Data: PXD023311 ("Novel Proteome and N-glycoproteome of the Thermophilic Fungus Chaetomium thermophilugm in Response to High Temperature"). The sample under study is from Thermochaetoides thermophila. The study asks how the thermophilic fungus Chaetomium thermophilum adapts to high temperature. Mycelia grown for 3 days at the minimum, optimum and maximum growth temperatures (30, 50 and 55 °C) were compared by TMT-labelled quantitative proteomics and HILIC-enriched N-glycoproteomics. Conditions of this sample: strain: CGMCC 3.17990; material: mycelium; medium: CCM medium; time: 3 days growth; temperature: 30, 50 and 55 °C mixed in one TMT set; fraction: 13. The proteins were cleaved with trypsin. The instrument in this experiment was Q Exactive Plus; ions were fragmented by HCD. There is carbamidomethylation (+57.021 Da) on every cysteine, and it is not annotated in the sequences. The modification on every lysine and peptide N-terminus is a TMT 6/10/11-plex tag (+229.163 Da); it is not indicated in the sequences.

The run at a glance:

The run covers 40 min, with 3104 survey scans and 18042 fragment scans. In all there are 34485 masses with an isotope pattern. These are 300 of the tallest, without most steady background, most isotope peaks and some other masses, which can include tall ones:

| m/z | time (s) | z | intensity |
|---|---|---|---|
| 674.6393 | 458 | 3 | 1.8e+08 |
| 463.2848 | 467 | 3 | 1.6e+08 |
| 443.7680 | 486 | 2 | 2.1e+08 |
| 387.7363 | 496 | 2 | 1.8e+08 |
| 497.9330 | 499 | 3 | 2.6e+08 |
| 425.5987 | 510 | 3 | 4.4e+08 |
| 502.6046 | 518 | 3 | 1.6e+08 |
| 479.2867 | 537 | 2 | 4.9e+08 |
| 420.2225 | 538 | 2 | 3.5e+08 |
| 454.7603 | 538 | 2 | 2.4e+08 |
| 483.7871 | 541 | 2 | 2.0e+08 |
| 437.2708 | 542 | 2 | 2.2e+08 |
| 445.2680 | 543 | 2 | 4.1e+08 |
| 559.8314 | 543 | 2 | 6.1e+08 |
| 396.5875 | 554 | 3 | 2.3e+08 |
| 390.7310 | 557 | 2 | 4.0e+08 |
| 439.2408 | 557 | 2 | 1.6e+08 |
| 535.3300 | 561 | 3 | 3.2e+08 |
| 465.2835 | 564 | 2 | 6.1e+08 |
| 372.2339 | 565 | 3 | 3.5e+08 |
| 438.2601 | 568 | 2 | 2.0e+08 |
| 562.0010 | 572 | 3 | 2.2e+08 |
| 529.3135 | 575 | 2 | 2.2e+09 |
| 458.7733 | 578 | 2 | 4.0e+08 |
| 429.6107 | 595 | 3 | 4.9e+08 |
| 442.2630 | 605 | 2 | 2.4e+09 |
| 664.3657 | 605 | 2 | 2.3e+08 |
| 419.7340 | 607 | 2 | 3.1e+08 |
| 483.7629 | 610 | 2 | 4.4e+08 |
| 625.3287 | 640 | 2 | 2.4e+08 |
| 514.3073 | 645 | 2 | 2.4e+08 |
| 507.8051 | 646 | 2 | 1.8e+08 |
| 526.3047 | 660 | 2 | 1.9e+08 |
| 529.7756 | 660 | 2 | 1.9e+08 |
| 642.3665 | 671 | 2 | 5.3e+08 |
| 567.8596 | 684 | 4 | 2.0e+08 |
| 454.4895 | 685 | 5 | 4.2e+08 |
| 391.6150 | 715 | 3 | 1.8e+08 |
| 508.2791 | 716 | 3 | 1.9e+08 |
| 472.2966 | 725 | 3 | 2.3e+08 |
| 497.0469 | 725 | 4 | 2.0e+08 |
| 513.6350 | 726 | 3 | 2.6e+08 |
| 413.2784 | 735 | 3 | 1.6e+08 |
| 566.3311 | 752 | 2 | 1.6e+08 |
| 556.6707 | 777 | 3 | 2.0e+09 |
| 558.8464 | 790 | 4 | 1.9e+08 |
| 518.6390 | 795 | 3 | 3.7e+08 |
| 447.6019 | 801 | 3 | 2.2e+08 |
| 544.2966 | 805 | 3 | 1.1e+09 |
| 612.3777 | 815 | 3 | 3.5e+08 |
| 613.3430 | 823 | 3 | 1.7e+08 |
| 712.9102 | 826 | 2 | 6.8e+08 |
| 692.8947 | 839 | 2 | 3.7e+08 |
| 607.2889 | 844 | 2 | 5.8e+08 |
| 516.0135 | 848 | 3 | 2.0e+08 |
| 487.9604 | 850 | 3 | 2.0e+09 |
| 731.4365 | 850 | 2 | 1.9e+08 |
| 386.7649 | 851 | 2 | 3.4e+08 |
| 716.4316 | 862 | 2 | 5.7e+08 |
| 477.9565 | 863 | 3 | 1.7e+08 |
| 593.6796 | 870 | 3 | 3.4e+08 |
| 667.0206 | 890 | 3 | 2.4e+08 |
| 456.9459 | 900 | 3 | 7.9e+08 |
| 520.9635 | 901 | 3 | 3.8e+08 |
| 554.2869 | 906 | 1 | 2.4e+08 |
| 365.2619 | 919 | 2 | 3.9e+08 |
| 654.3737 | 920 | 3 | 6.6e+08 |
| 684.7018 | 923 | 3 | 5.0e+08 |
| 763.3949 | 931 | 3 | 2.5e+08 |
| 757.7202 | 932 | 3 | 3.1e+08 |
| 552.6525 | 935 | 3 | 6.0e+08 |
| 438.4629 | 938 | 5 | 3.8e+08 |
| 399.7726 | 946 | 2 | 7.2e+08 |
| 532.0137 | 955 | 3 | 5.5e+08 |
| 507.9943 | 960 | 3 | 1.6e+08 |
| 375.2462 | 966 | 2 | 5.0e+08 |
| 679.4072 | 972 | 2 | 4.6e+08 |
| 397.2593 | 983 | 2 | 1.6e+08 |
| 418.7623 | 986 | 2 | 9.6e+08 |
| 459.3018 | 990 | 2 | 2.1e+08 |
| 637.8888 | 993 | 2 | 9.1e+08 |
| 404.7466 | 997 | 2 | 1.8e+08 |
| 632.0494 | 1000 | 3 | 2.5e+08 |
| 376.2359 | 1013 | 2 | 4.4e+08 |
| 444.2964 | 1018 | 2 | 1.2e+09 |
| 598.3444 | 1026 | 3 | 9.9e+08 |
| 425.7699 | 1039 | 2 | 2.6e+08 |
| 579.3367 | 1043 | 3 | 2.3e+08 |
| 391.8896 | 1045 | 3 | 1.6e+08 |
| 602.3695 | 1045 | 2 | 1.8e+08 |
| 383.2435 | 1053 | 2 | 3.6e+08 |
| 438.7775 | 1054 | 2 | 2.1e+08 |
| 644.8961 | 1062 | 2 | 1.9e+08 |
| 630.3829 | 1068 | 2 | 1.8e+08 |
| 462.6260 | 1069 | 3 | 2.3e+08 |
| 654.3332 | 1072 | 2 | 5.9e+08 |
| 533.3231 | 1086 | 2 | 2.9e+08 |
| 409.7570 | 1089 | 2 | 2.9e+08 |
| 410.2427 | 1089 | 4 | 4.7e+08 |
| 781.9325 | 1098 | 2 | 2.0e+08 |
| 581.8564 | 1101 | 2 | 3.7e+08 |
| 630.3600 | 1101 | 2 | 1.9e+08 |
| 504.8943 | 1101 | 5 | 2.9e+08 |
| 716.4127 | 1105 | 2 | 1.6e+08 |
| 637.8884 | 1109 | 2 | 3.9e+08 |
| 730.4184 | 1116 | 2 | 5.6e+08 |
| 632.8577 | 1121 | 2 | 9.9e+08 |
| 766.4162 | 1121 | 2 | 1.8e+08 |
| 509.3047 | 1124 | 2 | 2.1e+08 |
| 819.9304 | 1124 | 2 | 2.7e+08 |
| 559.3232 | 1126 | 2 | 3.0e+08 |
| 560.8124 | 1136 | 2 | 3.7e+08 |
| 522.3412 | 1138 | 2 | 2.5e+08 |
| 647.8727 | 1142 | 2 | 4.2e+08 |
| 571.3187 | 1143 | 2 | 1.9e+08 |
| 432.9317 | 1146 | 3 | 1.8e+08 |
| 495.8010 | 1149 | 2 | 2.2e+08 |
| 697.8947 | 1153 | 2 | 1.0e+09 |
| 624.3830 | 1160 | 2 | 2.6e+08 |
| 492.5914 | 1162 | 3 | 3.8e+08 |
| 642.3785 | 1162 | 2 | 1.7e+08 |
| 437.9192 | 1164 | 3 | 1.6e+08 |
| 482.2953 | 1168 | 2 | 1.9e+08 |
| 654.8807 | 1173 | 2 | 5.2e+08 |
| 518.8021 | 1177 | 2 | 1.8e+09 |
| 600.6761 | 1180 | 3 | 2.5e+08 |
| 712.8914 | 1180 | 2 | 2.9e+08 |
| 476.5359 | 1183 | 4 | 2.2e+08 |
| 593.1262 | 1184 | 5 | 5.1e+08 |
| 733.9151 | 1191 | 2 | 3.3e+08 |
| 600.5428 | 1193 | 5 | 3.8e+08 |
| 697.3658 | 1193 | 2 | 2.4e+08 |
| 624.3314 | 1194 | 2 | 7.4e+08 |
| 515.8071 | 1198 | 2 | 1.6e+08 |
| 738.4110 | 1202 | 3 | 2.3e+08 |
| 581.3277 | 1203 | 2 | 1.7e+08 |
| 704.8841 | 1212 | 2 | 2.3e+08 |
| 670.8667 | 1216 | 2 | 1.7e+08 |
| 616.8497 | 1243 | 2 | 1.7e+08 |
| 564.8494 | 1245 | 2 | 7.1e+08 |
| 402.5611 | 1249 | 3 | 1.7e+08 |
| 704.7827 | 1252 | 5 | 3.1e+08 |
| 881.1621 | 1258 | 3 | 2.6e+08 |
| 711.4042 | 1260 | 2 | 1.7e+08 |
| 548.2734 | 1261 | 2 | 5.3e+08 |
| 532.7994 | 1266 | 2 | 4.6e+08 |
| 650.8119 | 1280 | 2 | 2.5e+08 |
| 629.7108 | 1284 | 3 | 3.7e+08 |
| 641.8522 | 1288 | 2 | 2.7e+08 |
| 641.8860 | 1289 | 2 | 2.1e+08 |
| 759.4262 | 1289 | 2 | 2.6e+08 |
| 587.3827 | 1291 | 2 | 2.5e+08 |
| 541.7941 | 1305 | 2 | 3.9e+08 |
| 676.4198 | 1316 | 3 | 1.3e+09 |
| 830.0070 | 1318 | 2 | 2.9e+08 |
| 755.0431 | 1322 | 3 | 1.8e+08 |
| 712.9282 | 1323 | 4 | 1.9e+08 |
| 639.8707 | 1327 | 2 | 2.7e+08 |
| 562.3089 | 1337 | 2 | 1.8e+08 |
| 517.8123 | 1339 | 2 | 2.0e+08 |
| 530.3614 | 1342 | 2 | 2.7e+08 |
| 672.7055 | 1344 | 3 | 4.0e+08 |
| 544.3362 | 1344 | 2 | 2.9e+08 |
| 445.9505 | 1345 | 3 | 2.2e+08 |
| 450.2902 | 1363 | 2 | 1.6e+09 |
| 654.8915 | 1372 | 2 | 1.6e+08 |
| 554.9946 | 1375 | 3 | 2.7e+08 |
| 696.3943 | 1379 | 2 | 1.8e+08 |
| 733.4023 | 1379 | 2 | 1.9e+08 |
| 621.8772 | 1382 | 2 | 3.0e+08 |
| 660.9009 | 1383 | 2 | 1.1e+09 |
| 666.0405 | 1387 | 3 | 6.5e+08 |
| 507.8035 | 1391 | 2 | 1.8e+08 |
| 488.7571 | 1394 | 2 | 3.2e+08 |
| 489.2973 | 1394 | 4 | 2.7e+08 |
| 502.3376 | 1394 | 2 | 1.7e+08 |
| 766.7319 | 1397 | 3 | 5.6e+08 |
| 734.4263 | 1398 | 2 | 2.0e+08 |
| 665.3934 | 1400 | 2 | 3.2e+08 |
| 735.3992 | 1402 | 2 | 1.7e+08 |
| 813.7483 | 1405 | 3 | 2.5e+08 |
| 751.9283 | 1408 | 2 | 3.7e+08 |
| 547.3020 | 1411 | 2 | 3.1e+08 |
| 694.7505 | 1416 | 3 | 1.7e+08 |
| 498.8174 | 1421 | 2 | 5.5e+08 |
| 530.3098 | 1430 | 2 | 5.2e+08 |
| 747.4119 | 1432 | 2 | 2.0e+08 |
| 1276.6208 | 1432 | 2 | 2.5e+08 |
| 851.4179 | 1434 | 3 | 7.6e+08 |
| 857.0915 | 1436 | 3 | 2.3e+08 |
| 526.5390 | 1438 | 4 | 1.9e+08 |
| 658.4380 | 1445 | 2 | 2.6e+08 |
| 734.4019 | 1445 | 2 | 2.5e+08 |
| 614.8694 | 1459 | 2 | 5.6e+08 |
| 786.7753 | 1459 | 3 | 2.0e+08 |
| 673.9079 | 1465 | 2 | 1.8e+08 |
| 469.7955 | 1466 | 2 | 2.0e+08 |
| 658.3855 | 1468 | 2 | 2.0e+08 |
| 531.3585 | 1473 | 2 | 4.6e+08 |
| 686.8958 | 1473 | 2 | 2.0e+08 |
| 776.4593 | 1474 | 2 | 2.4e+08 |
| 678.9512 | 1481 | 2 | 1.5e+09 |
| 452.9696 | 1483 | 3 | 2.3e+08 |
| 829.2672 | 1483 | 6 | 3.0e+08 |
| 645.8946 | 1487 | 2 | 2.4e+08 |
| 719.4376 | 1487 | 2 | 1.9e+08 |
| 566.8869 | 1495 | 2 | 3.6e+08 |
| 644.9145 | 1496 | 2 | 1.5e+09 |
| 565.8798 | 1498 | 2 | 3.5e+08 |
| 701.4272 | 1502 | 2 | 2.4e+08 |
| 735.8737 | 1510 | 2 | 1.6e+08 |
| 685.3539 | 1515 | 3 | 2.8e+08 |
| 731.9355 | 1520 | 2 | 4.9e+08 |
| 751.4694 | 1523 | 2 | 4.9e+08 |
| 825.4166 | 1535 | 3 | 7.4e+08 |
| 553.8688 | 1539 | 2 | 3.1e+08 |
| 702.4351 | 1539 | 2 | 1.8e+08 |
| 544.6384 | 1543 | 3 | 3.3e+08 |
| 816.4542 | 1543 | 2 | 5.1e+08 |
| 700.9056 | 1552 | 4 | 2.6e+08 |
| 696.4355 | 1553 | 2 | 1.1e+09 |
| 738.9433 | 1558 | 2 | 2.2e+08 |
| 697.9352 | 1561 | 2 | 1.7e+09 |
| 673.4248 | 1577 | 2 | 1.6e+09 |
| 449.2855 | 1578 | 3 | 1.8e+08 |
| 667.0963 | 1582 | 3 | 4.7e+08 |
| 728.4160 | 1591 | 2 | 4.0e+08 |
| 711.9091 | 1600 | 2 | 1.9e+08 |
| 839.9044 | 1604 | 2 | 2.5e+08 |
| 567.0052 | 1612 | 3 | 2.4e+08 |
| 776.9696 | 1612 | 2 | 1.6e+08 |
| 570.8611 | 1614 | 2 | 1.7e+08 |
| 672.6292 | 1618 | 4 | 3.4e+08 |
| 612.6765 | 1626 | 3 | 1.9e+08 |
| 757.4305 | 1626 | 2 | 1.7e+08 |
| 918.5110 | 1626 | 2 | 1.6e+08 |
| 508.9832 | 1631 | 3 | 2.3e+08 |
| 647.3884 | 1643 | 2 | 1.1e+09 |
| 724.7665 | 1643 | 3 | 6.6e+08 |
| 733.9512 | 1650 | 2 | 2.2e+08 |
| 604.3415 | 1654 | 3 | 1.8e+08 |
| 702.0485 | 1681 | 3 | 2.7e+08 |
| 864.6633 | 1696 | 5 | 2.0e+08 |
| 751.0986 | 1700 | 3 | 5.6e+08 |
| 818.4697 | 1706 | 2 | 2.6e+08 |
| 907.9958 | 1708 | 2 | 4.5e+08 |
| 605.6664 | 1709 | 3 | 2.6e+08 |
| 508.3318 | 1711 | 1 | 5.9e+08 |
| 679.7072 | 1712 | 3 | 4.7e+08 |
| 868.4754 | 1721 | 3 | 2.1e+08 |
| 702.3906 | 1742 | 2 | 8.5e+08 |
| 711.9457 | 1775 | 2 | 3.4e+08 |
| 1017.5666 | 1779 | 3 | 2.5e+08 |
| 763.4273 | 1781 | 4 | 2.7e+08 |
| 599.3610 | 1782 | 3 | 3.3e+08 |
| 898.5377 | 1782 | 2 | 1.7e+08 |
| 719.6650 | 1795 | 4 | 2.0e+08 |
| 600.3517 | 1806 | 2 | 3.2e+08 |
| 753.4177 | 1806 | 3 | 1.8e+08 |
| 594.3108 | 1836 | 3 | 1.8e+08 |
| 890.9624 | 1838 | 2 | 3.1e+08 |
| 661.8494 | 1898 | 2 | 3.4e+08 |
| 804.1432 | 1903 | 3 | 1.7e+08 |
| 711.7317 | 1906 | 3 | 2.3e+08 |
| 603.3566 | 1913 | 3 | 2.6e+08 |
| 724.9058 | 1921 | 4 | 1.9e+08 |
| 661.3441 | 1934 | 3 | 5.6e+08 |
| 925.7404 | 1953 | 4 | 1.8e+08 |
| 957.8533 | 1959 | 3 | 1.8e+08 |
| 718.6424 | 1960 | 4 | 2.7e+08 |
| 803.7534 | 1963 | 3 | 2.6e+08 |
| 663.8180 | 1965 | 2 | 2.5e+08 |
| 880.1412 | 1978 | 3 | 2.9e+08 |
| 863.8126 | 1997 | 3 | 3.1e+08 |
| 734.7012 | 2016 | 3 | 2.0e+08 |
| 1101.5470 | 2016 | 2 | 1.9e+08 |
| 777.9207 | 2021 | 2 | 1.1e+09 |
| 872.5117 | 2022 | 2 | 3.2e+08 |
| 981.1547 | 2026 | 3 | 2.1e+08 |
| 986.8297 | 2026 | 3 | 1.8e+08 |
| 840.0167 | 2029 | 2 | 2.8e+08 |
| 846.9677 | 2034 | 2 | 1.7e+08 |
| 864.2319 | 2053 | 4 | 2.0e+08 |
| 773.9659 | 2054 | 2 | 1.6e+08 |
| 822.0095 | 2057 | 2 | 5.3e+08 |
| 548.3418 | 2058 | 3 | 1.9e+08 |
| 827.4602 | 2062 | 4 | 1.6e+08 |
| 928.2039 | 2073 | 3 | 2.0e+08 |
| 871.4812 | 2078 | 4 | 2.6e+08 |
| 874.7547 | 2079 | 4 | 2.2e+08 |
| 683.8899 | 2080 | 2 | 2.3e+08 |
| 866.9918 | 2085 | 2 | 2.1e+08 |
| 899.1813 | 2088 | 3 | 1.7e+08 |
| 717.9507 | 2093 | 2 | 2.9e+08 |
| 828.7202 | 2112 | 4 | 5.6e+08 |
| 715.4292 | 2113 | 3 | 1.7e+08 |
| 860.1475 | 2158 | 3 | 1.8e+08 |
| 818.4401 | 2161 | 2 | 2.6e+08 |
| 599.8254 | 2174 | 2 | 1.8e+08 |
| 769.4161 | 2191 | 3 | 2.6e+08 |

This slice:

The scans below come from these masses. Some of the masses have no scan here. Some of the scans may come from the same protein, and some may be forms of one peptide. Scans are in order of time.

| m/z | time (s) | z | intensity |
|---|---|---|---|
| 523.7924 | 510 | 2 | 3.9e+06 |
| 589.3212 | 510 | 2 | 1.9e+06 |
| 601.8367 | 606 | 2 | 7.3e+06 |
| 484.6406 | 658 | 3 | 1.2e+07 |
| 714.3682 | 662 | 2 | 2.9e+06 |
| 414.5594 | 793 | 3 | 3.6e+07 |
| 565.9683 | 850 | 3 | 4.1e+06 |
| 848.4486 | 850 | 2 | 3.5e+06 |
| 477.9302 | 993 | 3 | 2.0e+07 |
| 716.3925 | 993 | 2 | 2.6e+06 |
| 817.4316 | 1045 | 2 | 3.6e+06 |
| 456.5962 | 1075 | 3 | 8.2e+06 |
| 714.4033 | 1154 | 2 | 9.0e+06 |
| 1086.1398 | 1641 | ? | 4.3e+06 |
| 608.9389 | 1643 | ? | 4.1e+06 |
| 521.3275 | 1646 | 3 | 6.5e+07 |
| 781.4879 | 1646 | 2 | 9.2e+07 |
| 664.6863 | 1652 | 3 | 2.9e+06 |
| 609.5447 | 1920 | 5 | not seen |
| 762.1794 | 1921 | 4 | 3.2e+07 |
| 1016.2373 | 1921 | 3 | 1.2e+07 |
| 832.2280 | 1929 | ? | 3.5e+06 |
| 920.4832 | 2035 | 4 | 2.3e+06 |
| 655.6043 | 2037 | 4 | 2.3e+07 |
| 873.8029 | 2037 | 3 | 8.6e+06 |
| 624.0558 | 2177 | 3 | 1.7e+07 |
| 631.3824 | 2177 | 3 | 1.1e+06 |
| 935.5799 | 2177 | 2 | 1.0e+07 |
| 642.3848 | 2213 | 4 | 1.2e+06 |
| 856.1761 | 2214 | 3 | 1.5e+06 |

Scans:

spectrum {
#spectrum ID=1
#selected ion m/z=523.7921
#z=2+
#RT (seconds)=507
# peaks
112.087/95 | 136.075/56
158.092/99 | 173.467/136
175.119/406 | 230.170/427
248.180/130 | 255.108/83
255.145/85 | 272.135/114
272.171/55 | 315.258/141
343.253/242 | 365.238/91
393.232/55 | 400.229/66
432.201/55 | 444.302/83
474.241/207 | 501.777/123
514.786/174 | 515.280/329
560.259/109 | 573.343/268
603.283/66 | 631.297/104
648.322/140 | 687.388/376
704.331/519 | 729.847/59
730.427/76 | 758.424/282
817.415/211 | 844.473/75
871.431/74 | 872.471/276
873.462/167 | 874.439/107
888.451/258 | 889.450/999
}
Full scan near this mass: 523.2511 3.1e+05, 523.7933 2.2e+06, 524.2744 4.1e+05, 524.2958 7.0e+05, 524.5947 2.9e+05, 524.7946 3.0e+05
Match: ITENANR
Match probability: 99%
Not ruled out: -
Peak annotations: 704.331: y6 | 230.170: cleaved tag | 175.119: y1 | 687.388: b4 | 515.280: parent-NH3(2+) | 758.424: b5 | 872.471: b6 | 573.343: b3 | 343.253: b1 | 474.241: y4 | 514.786: parent-H2O(2+) | 315.258: a1 | 272.135: y2-NH3 | 158.092: y1-NH3 | 112.087: imm. R-NH3 | 444.302: b2 | 730.427: a5 | 844.473: a6 | 603.283: y5

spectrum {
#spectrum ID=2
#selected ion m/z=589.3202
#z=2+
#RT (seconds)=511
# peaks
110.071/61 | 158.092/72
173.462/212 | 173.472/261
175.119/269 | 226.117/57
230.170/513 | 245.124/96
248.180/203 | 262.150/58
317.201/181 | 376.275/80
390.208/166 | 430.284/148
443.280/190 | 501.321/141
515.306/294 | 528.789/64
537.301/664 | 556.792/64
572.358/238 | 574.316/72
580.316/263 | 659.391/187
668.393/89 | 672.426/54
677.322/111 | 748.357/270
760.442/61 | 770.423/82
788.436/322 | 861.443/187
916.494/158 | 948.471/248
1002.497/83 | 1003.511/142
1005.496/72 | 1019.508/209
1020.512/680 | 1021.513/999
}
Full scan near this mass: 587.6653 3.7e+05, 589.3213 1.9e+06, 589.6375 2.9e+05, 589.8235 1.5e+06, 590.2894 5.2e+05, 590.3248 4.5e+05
Match: SIAASEQSR
Match probability: 99%
Not ruled out: -
Peak annotations: 230.170: cleaved tag | 788.436: b6 | 748.357: y7 | 175.119: y1 | 580.316: parent-H2O(2+) | 572.358: b4 | 659.391: b5 | 861.443: y8 | 317.201: b1 | 390.208: y3 | 916.494: b7 | 430.284: b2 | 501.321: b3 | 677.322: y6 | 245.124: y2-NH3 | 770.423: b6-H2O | 158.092: y1-NH3 | 760.442: a6 | 262.150: y2

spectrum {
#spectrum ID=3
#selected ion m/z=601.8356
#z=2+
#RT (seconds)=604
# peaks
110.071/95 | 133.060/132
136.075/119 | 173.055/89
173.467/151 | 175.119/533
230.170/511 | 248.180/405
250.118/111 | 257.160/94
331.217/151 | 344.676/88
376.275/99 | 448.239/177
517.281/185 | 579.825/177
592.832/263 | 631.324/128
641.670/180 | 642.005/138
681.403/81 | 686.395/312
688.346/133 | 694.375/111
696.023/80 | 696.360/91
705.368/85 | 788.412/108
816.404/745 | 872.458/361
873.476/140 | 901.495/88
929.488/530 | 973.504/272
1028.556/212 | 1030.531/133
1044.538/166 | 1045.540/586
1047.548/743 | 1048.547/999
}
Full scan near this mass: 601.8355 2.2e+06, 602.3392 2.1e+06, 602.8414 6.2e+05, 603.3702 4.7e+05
Match: TGEGGGQLVR
Match probability: 99%
Not ruled out: -
Peak annotations: 816.404: b7 | 175.119: y1 | 929.488: b8 | 230.170: cleaved tag | 872.458: y9 | 686.395: y7 | 592.832: parent-H2O(2+) | 1028.556: b9 | 517.281: b3 | 331.217: b1 | 688.346: b6 | 631.324: b5 | 788.412: a7 | 257.160: y2-NH3 | 901.495: a8

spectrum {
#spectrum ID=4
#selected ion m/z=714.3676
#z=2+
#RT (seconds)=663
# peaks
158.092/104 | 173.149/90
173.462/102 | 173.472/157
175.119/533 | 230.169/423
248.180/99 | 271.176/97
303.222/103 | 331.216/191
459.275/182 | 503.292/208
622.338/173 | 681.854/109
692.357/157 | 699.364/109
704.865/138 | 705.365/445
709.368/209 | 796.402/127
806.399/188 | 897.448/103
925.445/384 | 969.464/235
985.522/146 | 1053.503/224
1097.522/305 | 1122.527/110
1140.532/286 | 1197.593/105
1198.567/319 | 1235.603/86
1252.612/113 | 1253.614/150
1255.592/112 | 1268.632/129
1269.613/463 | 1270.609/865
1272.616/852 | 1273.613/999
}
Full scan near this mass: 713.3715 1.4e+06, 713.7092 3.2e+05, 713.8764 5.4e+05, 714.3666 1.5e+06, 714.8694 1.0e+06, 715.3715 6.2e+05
Match: TQYSSEQSLR
Match probability: 99%
Not ruled out: -
Peak annotations: 175.119: y1 | 705.365: parent-H2O(2+) | 230.169: cleaved tag | 925.445: b6 | 1097.522: y9 | 1140.532: b8 | 969.464: y8 | 1053.503: b7 | 709.368: b4 | 503.292: y4 | 331.216: b1 | 806.399: y7 | 459.275: b2 | 622.338: b3 | 1253.614: b9 | 796.402: b5 | 1122.527: b8-H2O | 158.092: y1-NH3 | 303.222: a1 | 897.448: a6 | 271.176: y2-NH3 | 1235.603: b9-H2O

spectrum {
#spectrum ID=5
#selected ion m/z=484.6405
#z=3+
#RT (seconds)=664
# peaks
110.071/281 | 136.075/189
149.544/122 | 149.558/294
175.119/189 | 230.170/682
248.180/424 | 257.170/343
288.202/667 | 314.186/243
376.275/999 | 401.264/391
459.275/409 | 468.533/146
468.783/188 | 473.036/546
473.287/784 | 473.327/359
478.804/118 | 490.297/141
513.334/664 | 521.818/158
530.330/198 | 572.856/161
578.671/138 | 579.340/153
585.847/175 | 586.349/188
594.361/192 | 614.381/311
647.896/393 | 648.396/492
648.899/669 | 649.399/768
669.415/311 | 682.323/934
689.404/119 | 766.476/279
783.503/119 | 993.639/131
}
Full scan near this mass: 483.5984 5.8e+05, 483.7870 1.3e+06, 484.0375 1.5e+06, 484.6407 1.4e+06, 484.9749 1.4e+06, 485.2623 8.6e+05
Match: GATPIPGRPK
Match probability: 99%
Not ruled out: -
Peak annotations: 376.275: y1 | 230.170: cleaved tag | 459.275: b3 | 473.327: y2 | 669.415: b5 | 490.297: b8(2+) | 993.639: y7 | 783.503: y5

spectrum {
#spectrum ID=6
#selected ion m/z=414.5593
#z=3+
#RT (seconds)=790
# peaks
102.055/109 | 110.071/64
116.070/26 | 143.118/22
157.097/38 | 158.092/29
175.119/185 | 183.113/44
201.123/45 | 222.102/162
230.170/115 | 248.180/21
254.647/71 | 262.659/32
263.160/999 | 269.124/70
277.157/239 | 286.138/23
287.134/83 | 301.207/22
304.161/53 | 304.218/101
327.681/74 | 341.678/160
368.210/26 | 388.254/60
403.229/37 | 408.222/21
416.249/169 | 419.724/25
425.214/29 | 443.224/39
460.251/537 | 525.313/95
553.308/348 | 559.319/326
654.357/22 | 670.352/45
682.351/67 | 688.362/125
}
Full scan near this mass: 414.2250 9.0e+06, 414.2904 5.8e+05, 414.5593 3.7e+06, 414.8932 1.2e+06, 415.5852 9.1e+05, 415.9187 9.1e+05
Match: WHEVGVER via the M+1 peak
Match probability: 99%
Not ruled out: -
Peak annotations: 460.251: y4 | 553.308: b2 | 559.319: y5 | 277.157: b2(2+) | 175.119: y1 | 416.249: b1 | 341.678: b3(2+) | 688.362: y6 | 230.170: cleaved tag | 102.055: imm. E | 525.313: a2 | 287.134: y2-NH3 | 682.351: b3 | 110.071: imm. H | 388.254: a1 | 304.161: y2 | 670.352: y6-H2O | 443.224: y4-NH3 | 157.097: int. VG | 403.229: y3 | 158.092: y1-NH3 | 419.724: b5(2+) | 286.138: int. EVG | 654.357: a3 | 408.222: parent-H2O(3+)

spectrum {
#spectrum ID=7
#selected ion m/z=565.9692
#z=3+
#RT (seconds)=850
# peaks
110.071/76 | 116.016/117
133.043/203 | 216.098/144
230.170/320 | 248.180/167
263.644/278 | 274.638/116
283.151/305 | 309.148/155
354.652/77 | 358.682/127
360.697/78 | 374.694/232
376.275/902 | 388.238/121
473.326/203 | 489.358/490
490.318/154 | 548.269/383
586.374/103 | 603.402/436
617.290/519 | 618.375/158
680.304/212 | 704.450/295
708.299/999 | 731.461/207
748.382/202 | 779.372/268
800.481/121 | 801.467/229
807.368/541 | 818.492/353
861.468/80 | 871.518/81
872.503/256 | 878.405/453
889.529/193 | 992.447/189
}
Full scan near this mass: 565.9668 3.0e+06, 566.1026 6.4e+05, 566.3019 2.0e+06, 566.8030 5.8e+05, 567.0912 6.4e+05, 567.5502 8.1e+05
Match: GTCCVANTNLK
Match probability: 99%
Not ruled out: -
Peak annotations: 708.299: b4 | 376.275: y1 | 807.368: b5 | 489.358: y2 | 878.405: b6 | 603.402: y3 | 548.269: b3 | 818.492: y5 | 230.170: cleaved tag | 704.450: y4 | 779.372: a5 | 872.503: y6-NH3 | 801.467: y5-NH3 | 680.304: a4 | 133.043: imm. C(cam) | 889.529: y6 | 992.447: b7 | 216.098: int. NT | 800.481: y5-H2O | 388.238: b2 | 586.374: y3-NH3 | 871.518: y6-H2O

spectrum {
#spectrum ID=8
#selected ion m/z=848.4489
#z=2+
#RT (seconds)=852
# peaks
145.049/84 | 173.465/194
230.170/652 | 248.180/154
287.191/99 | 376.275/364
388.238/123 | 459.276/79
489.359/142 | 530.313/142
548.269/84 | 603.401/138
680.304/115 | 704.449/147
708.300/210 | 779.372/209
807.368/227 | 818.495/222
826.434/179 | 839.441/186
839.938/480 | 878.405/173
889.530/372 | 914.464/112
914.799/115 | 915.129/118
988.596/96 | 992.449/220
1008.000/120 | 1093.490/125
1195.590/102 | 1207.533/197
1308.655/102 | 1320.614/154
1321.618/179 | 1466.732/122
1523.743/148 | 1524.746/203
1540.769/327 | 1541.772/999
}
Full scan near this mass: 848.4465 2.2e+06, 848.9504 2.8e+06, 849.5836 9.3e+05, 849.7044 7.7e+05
Same neutral mass as scan 7, at another charge and at about the same time. Recurring here: that scan's b6, b7, y1, y2, y3, y4, y5 and y6.
Match: GTCCVANTNLK
Match probability: 99%
Not ruled out: -
Peak annotations: 230.170: cleaved tag | 839.938: parent-NH3(2+) | 889.530: y6 | 376.275: y1 | 807.368: b5 | 818.495: y5 | 992.449: b7 | 708.300: b4 | 779.372: a5 | 1207.533: b9 | 839.441: parent-H2O(2+) | 1321.618: b10 isotope | 878.405: b6 | 1320.614: b10 | 704.449: y4 | 489.359: y2 | 603.401: y3 | 1093.490: b8 | 388.238: b2 | 680.304: a4 | 1308.655: y9 | 287.191: b1 | 988.596: y7 | 548.269: b3

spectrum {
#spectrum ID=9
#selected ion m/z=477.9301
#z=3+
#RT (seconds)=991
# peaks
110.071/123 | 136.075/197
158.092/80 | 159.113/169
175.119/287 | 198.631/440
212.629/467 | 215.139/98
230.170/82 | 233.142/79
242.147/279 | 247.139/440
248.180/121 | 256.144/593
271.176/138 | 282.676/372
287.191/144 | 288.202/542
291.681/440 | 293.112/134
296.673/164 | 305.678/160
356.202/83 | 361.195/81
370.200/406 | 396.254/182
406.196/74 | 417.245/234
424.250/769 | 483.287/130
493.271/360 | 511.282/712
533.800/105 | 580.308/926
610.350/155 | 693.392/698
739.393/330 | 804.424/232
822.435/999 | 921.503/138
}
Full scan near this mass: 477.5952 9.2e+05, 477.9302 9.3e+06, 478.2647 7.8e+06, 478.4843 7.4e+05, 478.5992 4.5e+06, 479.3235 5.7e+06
Match: GHSVEIYELR
Match probability: 99%
Not ruled out: -
Peak annotations: 822.435: y6 | 580.308: y4 | 424.250: b2 | 511.282: b3 | 693.392: y5 | 256.144: b3(2+) | 288.202: y2 | 212.629: b2(2+) | 247.139: b3-H2O(2+) | 370.200: b5(2+) | 493.271: b3-H2O | 739.393: b5 | 175.119: y1 | 417.245: y3 | 804.424: y6-H2O | 136.075: imm. Y | 396.254: a2 | 296.673: b4-H2O(2+) | 305.678: b4(2+) | 610.350: b4 | 287.191: b1 | 271.176: y2-NH3 | 921.503: y7 | 293.112: int. YE | 483.287: a3 | 110.071: imm. H | 230.170: cleaved tag | 361.195: b5-H2O(2+) | 158.092: y1-NH3 | 406.196: int. EIY

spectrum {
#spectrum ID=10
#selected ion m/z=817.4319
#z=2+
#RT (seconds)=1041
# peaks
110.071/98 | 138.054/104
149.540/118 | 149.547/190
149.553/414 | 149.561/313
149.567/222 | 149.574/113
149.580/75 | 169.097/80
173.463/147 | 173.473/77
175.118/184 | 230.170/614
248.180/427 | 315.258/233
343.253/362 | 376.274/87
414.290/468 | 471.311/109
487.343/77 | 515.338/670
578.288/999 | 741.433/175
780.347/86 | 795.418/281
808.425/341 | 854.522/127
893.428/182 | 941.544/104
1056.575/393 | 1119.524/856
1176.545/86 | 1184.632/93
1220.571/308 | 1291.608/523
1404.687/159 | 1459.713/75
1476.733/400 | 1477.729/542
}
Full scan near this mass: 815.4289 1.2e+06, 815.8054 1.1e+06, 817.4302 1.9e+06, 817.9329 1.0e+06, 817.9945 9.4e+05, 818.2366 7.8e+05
Match: LATPELSDGASTSR
Match probability: 99%
Not ruled out: -
Peak annotations: 578.288: y6 | 1119.524: y11 | 515.338: b3 | 230.170: cleaved tag | 1291.608: y13 | 414.290: b2 | 1056.575: b8 | 343.253: b1 | 808.425: parent-H2O(2+) | 1220.571: y12 | 315.258: a1 | 175.118: y1 | 893.428: y9 | 741.433: b5 | 854.522: b6 | 941.544: b7 | 1184.632: b10 | 780.347: y8 | 487.343: a3

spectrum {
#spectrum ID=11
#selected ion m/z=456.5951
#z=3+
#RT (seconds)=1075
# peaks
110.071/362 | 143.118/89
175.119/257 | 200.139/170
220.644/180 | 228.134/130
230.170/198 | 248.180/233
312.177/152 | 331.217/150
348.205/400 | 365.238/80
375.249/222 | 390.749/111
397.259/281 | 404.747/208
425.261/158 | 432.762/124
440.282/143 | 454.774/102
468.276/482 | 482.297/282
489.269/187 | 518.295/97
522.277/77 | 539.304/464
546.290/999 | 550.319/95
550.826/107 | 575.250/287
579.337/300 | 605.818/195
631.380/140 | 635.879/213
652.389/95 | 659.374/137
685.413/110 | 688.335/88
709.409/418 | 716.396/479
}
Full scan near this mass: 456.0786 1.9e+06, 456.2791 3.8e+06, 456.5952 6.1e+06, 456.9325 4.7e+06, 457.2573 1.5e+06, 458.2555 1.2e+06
Match: MAGGIGLNIHR
Match probability: 99%
Not ruled out: -
Peak annotations: 546.290: b4 | 716.396: b6 | 539.304: y4 | 709.409: y6 | 110.071: imm. H | 175.119: y1 | 230.170: cleaved tag | 489.269: b3 | 200.139: int. LN-CO | 425.261: y3 | 312.177: y2 | 631.380: a5 | 659.374: b5 | 228.134: int. LN | 518.295: a4 | 652.389: y5 | 522.277: y4-NH3

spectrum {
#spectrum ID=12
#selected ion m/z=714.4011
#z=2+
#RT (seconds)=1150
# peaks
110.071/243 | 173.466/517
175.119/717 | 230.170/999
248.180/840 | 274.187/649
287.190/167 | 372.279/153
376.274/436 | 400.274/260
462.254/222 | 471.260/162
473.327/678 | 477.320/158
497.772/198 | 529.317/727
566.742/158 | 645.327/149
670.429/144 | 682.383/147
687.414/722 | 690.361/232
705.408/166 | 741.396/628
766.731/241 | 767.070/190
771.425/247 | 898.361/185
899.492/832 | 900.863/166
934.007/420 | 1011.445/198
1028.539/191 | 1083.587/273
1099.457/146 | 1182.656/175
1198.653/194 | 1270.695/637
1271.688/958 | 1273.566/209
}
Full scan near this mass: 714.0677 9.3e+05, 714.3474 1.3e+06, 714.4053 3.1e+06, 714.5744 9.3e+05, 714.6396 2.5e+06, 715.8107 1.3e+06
Match: GLEPDVTAAVAR
Match probability: 90%
Not ruled out: -
Peak annotations: 230.170: cleaved tag | 899.492: y9 | 529.317: b3 | 687.414: y7 | 175.119: y1 | 741.396: b5 | 1083.587: b9 | 400.274: b2 | 1028.539: y10 | 1182.656: b10 | 287.190: b1 | 372.279: a2

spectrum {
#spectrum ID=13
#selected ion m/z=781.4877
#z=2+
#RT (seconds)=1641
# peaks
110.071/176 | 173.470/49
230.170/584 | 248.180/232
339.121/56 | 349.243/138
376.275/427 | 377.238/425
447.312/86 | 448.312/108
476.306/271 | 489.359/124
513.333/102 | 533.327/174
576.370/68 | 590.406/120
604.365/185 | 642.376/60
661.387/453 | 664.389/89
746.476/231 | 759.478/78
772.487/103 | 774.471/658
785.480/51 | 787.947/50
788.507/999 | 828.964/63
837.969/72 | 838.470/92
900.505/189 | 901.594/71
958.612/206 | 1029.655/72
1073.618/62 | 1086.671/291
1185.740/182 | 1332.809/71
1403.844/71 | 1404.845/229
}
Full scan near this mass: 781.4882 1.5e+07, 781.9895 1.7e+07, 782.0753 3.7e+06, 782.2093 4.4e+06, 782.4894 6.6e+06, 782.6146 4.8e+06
Match: FVGAGLPTTLK
Match probability: 99%
Not ruled out: -
Peak annotations: 788.507: y5 | 774.471: b6 | 230.170: cleaved tag | 661.387: b5 | 376.275: y1 | 377.238: b1 | 1086.671: y9 | 476.306: b2 | 746.476: a6 | 958.612: y7 | 604.365: b4 | 1185.740: y10 | 533.327: b3 | 349.243: a1 | 489.359: y2 | 590.406: y3 | 448.312: a2 | 772.487: parent-H2O(2+) | 1029.655: y8 | 901.594: y6 | 576.370: a4 | 1073.618: b9

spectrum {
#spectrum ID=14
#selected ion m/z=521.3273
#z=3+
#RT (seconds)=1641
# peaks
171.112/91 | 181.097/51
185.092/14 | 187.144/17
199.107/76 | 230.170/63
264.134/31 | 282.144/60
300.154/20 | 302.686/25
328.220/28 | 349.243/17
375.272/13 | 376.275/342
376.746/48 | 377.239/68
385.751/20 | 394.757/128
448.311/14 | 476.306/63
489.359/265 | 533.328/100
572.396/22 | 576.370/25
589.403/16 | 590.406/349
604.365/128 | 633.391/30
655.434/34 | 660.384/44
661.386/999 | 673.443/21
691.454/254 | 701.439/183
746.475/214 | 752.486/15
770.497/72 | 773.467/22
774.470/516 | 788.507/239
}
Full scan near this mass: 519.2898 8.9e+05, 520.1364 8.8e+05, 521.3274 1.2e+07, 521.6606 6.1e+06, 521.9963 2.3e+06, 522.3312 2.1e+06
Same neutral mass as scan 13, at another charge and at about the same time. Recurring here: that scan's b3, b4, b5, b6, y1, y2, y3 and y5.
Match: FVGAGLPTTLK
Match probability: 99%
Not ruled out: -
Peak annotations: 661.386: b5 | 774.470: b6 | 590.406: y3 | 376.275: y1 | 489.359: y2 | 691.454: y4 | 788.507: y5 | 746.475: a6 | 394.757: y5(2+) | 604.365: b4 | 533.328: b3 | 171.112: int. GL | 199.107: int. PT | 770.497: y5-H2O | 377.239: b1 | 230.170: cleaved tag | 476.306: b2 | 282.144: int. PTT-H2O | 181.097: int. PT-H2O | 633.391: a5 | 576.370: a4 | 572.396: y3-H2O | 673.443: y4-H2O | 385.751: y5-H2O(2+) | 300.154: int. PTT | 349.243: a1 | 448.311: a2

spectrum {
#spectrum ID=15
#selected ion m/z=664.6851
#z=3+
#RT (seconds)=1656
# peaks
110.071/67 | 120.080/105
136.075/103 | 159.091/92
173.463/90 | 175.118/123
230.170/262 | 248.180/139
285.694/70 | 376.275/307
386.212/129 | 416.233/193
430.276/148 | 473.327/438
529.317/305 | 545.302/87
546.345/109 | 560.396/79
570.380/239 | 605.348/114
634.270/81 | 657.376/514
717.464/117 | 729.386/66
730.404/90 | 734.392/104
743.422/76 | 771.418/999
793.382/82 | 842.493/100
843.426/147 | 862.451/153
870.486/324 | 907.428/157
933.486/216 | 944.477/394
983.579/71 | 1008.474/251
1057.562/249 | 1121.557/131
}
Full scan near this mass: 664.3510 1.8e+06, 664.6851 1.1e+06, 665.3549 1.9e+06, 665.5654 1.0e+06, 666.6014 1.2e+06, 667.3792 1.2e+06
Match: DLFEQAITDCPPK
Match probability: 98%
Not ruled out: -
Peak annotations: 473.327: y2 | 376.275: y1 | 230.170: cleaved tag | 570.380: y3 | 933.486: b6 | 862.451: b5 | 605.348: b3 | 120.080: imm. F | 734.392: b4 | 730.404: y4 | 285.694: y3(2+)
Likely co-fragmented peptide: ADLQNVLTNTM[+15.9949]DAALR (3+, m/z 664.35): 175.118: y1 | 416.233: b2 | 430.276: y4 | 529.317: b3 | 545.302: y5 | 657.376: b4 | 771.418: b5 | 793.382: y7 | 870.486: b6 | 907.428: y8 | 1008.474: y9 | 1121.557: y10

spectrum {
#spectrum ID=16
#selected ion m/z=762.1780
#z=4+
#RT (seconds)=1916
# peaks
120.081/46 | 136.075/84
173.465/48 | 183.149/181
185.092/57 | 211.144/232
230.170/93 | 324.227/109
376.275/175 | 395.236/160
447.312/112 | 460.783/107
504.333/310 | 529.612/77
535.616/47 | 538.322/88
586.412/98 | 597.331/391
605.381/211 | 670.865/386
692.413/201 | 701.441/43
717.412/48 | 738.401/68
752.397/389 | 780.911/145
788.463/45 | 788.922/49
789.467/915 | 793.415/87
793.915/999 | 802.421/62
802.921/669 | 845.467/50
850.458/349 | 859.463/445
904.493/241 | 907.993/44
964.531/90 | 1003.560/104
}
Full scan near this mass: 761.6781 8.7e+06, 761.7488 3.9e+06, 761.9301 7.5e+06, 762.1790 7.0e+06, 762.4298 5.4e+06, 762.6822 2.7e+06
Match: KFADGTDFYTLPIIVDPSTGAK via the M+2 peak
Match probability: 99%
Not ruled out: -
Peak annotations: 793.915: b10-H2O(2+) | 789.467: y6 | 802.921: b10(2+) | 859.463: b11(2+) | 597.331: b7(2+) | 752.397: b9(2+) | 670.865: b8(2+) | 850.458: b11-H2O(2+) | 504.333: y3 | 904.493: y7 | 211.144: int. LP | 605.381: y4 | 692.413: y5 | 183.149: int. LP-CO | 376.275: y1 | 395.236: y6(2+) | 447.312: y2 | 324.227: int. LPI | 460.783: b4(2+) | 1003.560: y8 | 230.170: cleaved tag | 964.531: b13(2+) | 538.322: int. PIIVD | 136.075: imm. Y | 185.092: int. PS | 120.081: imm. F | 907.993: b12(2+)

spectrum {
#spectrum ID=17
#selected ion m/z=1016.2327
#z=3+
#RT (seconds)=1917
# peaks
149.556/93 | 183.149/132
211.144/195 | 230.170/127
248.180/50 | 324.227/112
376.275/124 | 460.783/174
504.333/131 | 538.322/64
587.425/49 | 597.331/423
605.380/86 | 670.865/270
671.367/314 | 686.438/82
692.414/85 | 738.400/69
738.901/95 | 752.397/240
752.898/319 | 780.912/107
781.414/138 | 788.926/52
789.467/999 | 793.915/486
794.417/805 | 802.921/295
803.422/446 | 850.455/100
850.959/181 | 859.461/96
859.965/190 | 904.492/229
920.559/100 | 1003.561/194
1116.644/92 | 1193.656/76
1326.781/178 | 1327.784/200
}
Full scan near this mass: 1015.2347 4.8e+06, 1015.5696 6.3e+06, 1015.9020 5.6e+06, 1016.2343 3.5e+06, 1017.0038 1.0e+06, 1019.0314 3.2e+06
Match: KFADGTDFYTLPIIVDPSTGAK via the M+3 peak
Match probability: 99%
Not ruled out: -
Peak annotations: 789.467: y6 | 794.417: b10-H2O(2+) isotope | 793.915: b10-H2O(2+) | 803.422: b10(2+) isotope | 597.331: b7(2+) | 752.898: b9(2+) isotope | 671.367: b8(2+) isotope | 802.921: b10(2+) | 670.865: b8(2+) | 752.397: b9(2+) | 904.492: y7 | 1327.784: y11 isotope | 211.144: int. LP | 1003.561: y8 | 859.965: b11(2+) isotope | 850.959: b11-H2O(2+) isotope | 1326.781: y11 | 460.783: b4(2+) | 183.149: int. LP-CO | 504.333: y3 | 230.170: cleaved tag | 376.275: y1 | 324.227: int. LPI | 850.455: b11-H2O(2+) | 920.559: b4 | 859.461: b11(2+) | 1116.644: y9 | 605.380: y4 | 692.414: y5 | 1193.656: b7 | 538.322: int. PIIVD | 587.425: b1

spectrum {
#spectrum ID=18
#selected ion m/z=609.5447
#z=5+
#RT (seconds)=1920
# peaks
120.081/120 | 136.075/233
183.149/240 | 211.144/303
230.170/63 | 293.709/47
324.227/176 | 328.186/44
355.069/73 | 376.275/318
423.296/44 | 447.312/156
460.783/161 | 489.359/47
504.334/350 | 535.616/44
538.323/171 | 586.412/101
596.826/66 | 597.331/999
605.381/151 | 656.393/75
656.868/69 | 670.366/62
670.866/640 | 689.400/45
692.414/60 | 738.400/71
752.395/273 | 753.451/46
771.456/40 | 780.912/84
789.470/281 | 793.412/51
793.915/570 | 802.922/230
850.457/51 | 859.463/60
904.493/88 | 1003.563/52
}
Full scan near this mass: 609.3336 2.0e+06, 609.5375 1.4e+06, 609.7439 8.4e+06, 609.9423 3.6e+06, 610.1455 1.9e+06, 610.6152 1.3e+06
Match: KFADGTDFYTLPIIVDPSTGAK
Match probability: 99%
Not ruled out: -
Peak annotations: 597.331: b7(2+) | 670.866: b8(2+) | 793.915: b10-H2O(2+) | 504.334: y3 | 376.275: y1 | 211.144: int. LP | 789.470: y6 | 752.395: b9(2+) | 183.149: int. LP-CO | 136.075: imm. Y | 802.922: b10(2+) | 324.227: int. LPI | 538.323: int. PIIVD | 460.783: b4(2+) | 447.312: y2 | 605.381: y4 | 120.081: imm. F | 904.493: y7 | 230.170: cleaved tag | 692.414: y5 | 859.463: b11(2+) | 1003.563: y8 | 850.457: b11-H2O(2+) | 423.296: int. PIIV | 328.186: int. IVD | 771.456: y6-H2O

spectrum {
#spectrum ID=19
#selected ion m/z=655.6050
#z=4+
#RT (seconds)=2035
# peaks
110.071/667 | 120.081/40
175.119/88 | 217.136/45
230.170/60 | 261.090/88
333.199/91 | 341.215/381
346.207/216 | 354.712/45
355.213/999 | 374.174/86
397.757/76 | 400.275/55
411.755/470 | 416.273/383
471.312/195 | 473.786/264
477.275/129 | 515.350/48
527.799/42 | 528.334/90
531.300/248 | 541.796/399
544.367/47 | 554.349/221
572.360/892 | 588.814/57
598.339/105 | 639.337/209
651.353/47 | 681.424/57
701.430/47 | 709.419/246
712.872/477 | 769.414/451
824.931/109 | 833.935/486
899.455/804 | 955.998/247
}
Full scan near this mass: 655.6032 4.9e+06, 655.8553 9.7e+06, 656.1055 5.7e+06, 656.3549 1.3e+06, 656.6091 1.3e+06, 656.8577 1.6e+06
Match: AVATHLMELFTDDDLWKR
Match probability: 99%
Not ruled out: -
Peak annotations: 355.213: b5(2+) | 572.360: b4 | 899.455: y12(2+) | 110.071: imm. H | 833.935: y11(2+) | 712.872: y9(2+) | 411.755: b6(2+) | 769.414: y10(2+) | 541.796: b8(2+) | 416.273: y4(2+) | 473.786: y5(2+) | 531.300: y6(2+) | 955.998: y13(2+) | 709.419: b5 | 554.349: b4-H2O | 346.207: b5-H2O(2+) | 639.337: y8(2+) | 471.312: b3 | 477.275: b7(2+) | 824.931: y11-H2O(2+) | 598.339: b9(2+) | 261.090: int. ME | 175.119: y1 | 374.174: int. LME | 230.170: cleaved tag | 681.424: a5 | 588.814: y7(2+) | 400.275: b2 | 515.350: y2-NH3 | 544.367: a4 | 701.430: y3-NH3 | 651.353: parent-NH3(4+) | 120.081: imm. F

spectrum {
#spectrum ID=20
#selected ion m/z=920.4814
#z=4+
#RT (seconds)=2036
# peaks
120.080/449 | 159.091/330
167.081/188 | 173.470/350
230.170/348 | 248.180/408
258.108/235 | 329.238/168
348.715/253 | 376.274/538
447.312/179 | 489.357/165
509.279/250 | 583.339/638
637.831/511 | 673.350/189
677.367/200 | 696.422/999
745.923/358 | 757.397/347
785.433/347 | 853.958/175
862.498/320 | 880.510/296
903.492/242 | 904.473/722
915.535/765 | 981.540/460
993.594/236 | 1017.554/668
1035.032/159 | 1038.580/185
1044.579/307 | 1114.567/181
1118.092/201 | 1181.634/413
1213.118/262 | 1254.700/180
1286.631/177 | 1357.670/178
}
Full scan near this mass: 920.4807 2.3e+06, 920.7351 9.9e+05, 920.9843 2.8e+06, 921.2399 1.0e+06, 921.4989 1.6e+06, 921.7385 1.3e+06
Match: VQANDFLQEAVCIGVVSEPLVHEPAEELK
Match probability: 90%
Not ruled out: -
Peak annotations: 915.535: y6 | 904.473: b6 | 1017.554: b7 | 376.274: y1 | 981.540: y16(2+) | 120.080: imm. F | 1181.634: y8 | 745.923: y11(2+) | 230.170: cleaved tag | 757.397: b5 | 1044.579: y7 | 903.492: y14(2+) | 258.108: int. QE | 1118.092: y18(2+) | 853.958: y13(2+) | 329.238: b1 | 489.357: y2

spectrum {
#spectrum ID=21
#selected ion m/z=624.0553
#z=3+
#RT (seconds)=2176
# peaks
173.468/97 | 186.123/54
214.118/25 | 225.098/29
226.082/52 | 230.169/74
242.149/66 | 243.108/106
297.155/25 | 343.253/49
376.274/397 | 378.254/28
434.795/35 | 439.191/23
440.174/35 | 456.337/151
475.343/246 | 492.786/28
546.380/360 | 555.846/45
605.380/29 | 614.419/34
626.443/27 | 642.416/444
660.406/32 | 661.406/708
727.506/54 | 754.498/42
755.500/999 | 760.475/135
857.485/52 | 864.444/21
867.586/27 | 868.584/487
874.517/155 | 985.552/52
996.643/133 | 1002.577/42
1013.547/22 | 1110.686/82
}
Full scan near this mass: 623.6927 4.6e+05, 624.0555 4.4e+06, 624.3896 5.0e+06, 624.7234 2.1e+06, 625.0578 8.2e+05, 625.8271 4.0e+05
Match: LLWLIQNVDAVK
Match probability: 99%
Not ruled out: -
Peak annotations: 755.500: b4 | 661.406: y4 | 868.584: b5 | 642.416: b3 | 376.274: y1 | 546.380: y3 | 475.343: y2 | 874.517: y6 | 456.337: b2 | 760.475: y5 | 996.643: b6 | 243.108: int. QN | 1110.686: b7 | 230.169: cleaved tag | 242.149: int. IQ | 186.123: int. NV-CO | 727.506: a4 | 985.552: y7-NH3 | 857.485: y6-NH3 | 343.253: b1 | 1002.577: y7 | 614.419: a3 | 492.786: y7-H2O(2+) | 214.118: int. NV

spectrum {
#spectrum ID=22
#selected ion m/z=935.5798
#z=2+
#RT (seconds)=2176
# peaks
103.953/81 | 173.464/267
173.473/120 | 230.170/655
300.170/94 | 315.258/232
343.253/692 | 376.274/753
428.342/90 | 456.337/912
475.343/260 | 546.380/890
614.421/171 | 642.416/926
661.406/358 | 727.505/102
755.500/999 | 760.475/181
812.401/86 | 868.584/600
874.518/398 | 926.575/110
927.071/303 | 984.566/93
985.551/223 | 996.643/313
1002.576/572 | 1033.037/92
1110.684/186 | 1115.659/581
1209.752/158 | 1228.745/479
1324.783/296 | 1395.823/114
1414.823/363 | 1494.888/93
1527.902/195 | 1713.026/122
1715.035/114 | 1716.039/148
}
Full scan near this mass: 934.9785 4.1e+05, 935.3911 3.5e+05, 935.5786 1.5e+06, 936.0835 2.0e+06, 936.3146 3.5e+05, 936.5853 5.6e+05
Same neutral mass as scan 21, in a different charge state and at about the same time. Recurring here: that scan's b7, y1, y2, y3, y4, y5, y6 and y7.
Match: LLWLIQNVDAVK
Match probability: 99%
Not ruled out: -
Peak annotations: 755.500: b4 | 642.416: b3 | 456.337: b2 | 546.380: y3 | 376.274: y1 | 343.253: b1 | 230.170: cleaved tag | 868.584: b5 | 1115.659: y8 | 1002.576: y7 | 1228.745: y9 | 874.518: y6 | 1414.823: y10 | 661.406: y4 | 996.643: b6 | 927.071: parent-NH3(2+) | 1324.783: b9 | 475.343: y2 | 315.258: a1 | 985.551: y7-NH3 | 1527.902: y11 | 1110.684: b7 | 760.475: y5 | 614.421: a3 | 1209.752: b8 | 1395.823: b10 | 926.575: parent-H2O(2+) | 727.505: a4 | 300.170: int. LW | 984.566: y7-H2O | 1494.888: b11 | 428.342: a2

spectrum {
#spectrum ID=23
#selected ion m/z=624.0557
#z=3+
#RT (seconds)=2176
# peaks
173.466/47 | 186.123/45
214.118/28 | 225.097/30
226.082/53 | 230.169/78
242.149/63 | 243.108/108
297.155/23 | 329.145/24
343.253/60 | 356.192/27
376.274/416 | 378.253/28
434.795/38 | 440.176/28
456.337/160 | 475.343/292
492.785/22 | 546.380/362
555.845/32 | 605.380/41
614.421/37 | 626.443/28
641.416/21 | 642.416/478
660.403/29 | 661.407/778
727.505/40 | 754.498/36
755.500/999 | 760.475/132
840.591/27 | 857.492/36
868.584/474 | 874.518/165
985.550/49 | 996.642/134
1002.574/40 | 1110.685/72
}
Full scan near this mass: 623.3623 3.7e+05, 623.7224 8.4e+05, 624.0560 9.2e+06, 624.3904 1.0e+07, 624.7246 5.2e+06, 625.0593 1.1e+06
Same neutral mass as scan 22, at another charge and at about the same time. Shared peaks include that scan's b7, y1, y2, y3, y4, y5, y6 and y7.
Match: LLWLIQNVDAVK
Match probability: 99%
Not ruled out: -
Peak annotations: 755.500: b4 | 661.407: y4 | 642.416: b3 | 868.584: b5 | 376.274: y1 | 546.380: y3 | 475.343: y2 | 874.518: y6 | 456.337: b2 | 996.642: b6 | 760.475: y5 | 243.108: int. QN | 230.169: cleaved tag | 1110.685: b7 | 242.149: int. IQ | 343.253: b1 | 985.550: y7-NH3 | 186.123: int. NV-CO | 1002.574: y7 | 727.505: a4 | 614.421: a3 | 857.492: y6-NH3 | 214.118: int. NV | 840.591: a5 | 356.192: int. IQN | 329.145: int. NVD | 492.785: y7-H2O(2+)

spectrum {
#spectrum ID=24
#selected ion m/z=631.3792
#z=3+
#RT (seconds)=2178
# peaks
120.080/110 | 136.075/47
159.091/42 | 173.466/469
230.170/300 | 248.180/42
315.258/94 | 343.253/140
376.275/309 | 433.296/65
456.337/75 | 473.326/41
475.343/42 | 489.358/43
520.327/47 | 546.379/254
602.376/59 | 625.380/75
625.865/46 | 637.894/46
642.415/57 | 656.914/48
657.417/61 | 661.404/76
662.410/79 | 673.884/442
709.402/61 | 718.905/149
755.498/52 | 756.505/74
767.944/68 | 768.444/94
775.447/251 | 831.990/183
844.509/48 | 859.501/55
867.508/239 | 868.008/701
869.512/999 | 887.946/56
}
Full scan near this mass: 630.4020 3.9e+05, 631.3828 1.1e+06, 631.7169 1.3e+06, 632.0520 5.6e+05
Against scan 23, this peptide measures about 21.97 Da heavier. Shared peaks include scan 23's b1, b2, b3, b4, y1, y2 and y3.
Match: LLWLIQNVDAVK and a sodium ion in place of a proton (+21.982 Da), position not fixed by the fragments
Match probability: 90%
Not ruled out: -
Peak annotations: 376.275: y1 | 230.170: cleaved tag | 546.379: y3 | 775.447: y11(2+) | 718.905: y10(2+) | 343.253: b1 | 315.258: a1 | 625.380: parent-H2O(3+) | 456.337: b2 | 642.415: b3 | 755.498: b4 | 625.865: y9(2+) | 475.343: y2 | 159.091: imm. W

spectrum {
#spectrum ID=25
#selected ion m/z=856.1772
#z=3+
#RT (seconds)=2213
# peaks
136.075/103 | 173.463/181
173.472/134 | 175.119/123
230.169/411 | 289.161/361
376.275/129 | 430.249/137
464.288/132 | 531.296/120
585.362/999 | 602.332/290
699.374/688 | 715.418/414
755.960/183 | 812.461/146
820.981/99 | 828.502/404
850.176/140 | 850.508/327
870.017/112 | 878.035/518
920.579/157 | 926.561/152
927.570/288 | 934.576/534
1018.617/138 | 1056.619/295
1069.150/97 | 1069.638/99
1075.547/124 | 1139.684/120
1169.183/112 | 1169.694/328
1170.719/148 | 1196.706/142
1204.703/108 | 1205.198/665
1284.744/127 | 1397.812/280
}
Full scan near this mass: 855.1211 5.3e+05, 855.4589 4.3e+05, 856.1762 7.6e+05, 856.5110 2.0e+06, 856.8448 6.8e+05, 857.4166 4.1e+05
Match: AETALLVELLDKIPALENR
Match probability: 99%
Not ruled out: -
Peak annotations: 585.362: y8(2+) | 699.374: y6 | 934.576: b13(2+) | 878.035: b12(2+) | 715.418: b5 | 230.169: cleaved tag | 828.502: b6 | 289.161: y2 | 1169.694: b9 | 850.508: parent-NH3(3+) | 1056.619: b8 | 602.332: b4 | 927.570: b7 | 1397.812: b11 | 755.960: y11(2+) | 926.561: y14(2+) | 812.461: y7 | 1196.706: b18(2+) | 850.176: parent-H2O(3+) | 1018.617: b15(2+) | 430.249: b2 | 1284.744: y9 | 175.119: y1 | 531.296: b3 | 1139.684: b17(2+) | 870.017: y13(2+) | 1069.150: y17(2+)

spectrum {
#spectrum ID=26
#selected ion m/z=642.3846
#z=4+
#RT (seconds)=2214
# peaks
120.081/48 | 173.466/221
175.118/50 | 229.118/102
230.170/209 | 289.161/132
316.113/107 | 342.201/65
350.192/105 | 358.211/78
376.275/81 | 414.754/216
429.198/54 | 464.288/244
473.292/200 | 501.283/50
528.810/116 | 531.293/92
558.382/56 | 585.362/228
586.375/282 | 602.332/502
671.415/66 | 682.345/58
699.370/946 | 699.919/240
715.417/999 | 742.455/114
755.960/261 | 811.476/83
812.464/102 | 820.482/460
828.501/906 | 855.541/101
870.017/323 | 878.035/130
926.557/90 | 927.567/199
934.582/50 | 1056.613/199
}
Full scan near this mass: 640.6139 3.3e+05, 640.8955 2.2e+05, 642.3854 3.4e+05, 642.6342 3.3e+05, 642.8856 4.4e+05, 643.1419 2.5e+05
Same neutral mass as scan 25, in a different charge state and at about the same time. Shared peaks include that scan's b13(2+), y1, y2, y7, y8(2+), y11(2+), y13(2+) and y14(2+).
Match: AETALLVELLDKIPALENR
Match probability: 99%
Not ruled out: -
Peak annotations: 715.417: b5 | 828.501: b6 | 602.332: b4 | 820.482: y12(2+) | 870.017: y13(2+) | 586.375: int. LDK | 755.960: y11(2+) | 585.362: y8(2+) | 230.170: cleaved tag | 473.292: int. DK | 1056.613: b8 | 927.567: b7 | 289.161: y2 | 878.035: b12(2+) | 350.192: y6(2+) | 229.118: int. VE | 812.464: y7 | 531.293: b3 | 926.557: y14(2+) | 811.476: y12-H2O(2+) | 342.201: int. LVE | 682.345: y6-NH3 | 934.582: b13(2+) | 175.118: y1

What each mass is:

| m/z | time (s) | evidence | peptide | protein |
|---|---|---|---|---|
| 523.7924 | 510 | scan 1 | ITENANR | Trehalose synthase-like protein (G0S338) |
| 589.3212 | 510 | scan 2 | SIAASEQSR | Uncharacterized protein (G0SBP0) |
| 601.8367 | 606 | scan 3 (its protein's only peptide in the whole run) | TGEGGGQLVR | RNA 3'-terminal phosphate cyclase domain-containing protein (G0S1U2) (rests on one peptide) |
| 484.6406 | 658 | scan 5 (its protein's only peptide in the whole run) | GATPIPGRPK | Transcription initiation factor IIF subunit alpha-like protein (G0S846) (rests on one peptide) |
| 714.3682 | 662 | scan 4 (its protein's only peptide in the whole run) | TQYSSEQSLR | RNA polymerase II holoenzyme cyclin-like subunit (G0S738) (rests on one peptide) |
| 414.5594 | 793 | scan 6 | WHEVGVER via the M+1 peak | Trehalose synthase-like protein (G0S338) |
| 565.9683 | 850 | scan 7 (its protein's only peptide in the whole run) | GTCCVANTNLK | Uncharacterized protein (G0SHZ3) (rests on one peptide) |
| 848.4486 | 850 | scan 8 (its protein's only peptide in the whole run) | GTCCVANTNLK | Uncharacterized protein (G0SHZ3) (rests on one peptide) |
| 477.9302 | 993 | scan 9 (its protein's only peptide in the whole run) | GHSVEIYELR | BNA4 (rests on one peptide) |
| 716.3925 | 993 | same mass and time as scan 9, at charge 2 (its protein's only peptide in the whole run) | GHSVEIYELR | BNA4 (rests on one peptide) |
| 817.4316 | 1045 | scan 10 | LATPELSDGASTSR | Uncharacterized protein (G0SBP0) |
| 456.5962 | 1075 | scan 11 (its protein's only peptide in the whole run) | MAGGIGLNIHR | Ribonucleoside-diphosphate reductase (G0RYL1) (rests on one peptide) |
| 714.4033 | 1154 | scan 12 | GLEPDVTAAVAR | Uncharacterized protein (G0SBP0) |
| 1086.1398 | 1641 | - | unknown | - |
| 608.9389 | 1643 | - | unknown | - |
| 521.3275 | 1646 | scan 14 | FVGAGLPTTLK | Trehalose synthase-like protein (G0S338) |
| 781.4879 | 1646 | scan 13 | FVGAGLPTTLK | Trehalose synthase-like protein (G0S338) |
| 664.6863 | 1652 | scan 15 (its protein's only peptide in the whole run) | DLFEQAITDCPPK | Pre-mRNA-splicing factor SYF1 (G0S620) (rests on one peptide) |
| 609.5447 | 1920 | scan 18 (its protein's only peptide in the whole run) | KFADGTDFYTLPIIVDPSTGAK | GST N-terminal domain-containing protein (G0SH75) (rests on one peptide) |
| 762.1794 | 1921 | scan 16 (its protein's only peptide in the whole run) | KFADGTDFYTLPIIVDPSTGAK via the M+2 peak | GST N-terminal domain-containing protein (G0SH75) (rests on one peptide) |
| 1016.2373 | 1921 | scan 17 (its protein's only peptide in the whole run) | KFADGTDFYTLPIIVDPSTGAK via the M+3 peak | GST N-terminal domain-containing protein (G0SH75) (rests on one peptide) |
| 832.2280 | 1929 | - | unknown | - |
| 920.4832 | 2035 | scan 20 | VQANDFLQEAVCIGVVSEPLVHEPAEELK | Uncharacterized protein (G0SBP0) |
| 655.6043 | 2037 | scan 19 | AVATHLMELFTDDDLWKR | Trehalose synthase-like protein (G0S338) |
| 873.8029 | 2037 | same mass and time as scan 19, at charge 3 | AVATHLMELFTDDDLWKR | Trehalose synthase-like protein (G0S338) |
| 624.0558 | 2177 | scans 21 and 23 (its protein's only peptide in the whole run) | LLWLIQNVDAVK | glycerol kinase (G0SAG9) (rests on one peptide) |
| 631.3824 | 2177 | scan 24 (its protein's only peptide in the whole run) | LLWLIQNVDAVK plus a sodium ion in place of a proton (+21.982 Da), site not determined | glycerol kinase (G0SAG9) (rests on one peptide) |
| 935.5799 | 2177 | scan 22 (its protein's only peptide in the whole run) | LLWLIQNVDAVK | glycerol kinase (G0SAG9) (rests on one peptide) |
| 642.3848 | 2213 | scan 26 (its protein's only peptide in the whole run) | AETALLVELLDKIPALENR | Kinetochore protein Sos7 coiled-coil domain-containing protein (G0S0Z7) (rests on one peptide) |
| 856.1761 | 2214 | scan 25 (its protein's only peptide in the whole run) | AETALLVELLDKIPALENR | Kinetochore protein Sos7 coiled-coil domain-containing protein (G0S0Z7) (rests on one peptide) |

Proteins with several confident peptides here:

- Scans 1, 6, 13, 14 and 19: 4 peptides of Trehalose synthase-like protein (CTHT_0019540, G0S338, Chaetomium thermophilum). These scans cover residues 422-432, 617-623, 915-932 and 961-968 of its 1039 residues.
- Scans 2, 10, 12 and 20: 4 peptides of Uncharacterized protein (CTHT_0054260, G0SBP0, Chaetomium thermophilum). These scans cover residues 680-688, 790-803, 1397-1408 and 1558-1586 of its 1922 residues.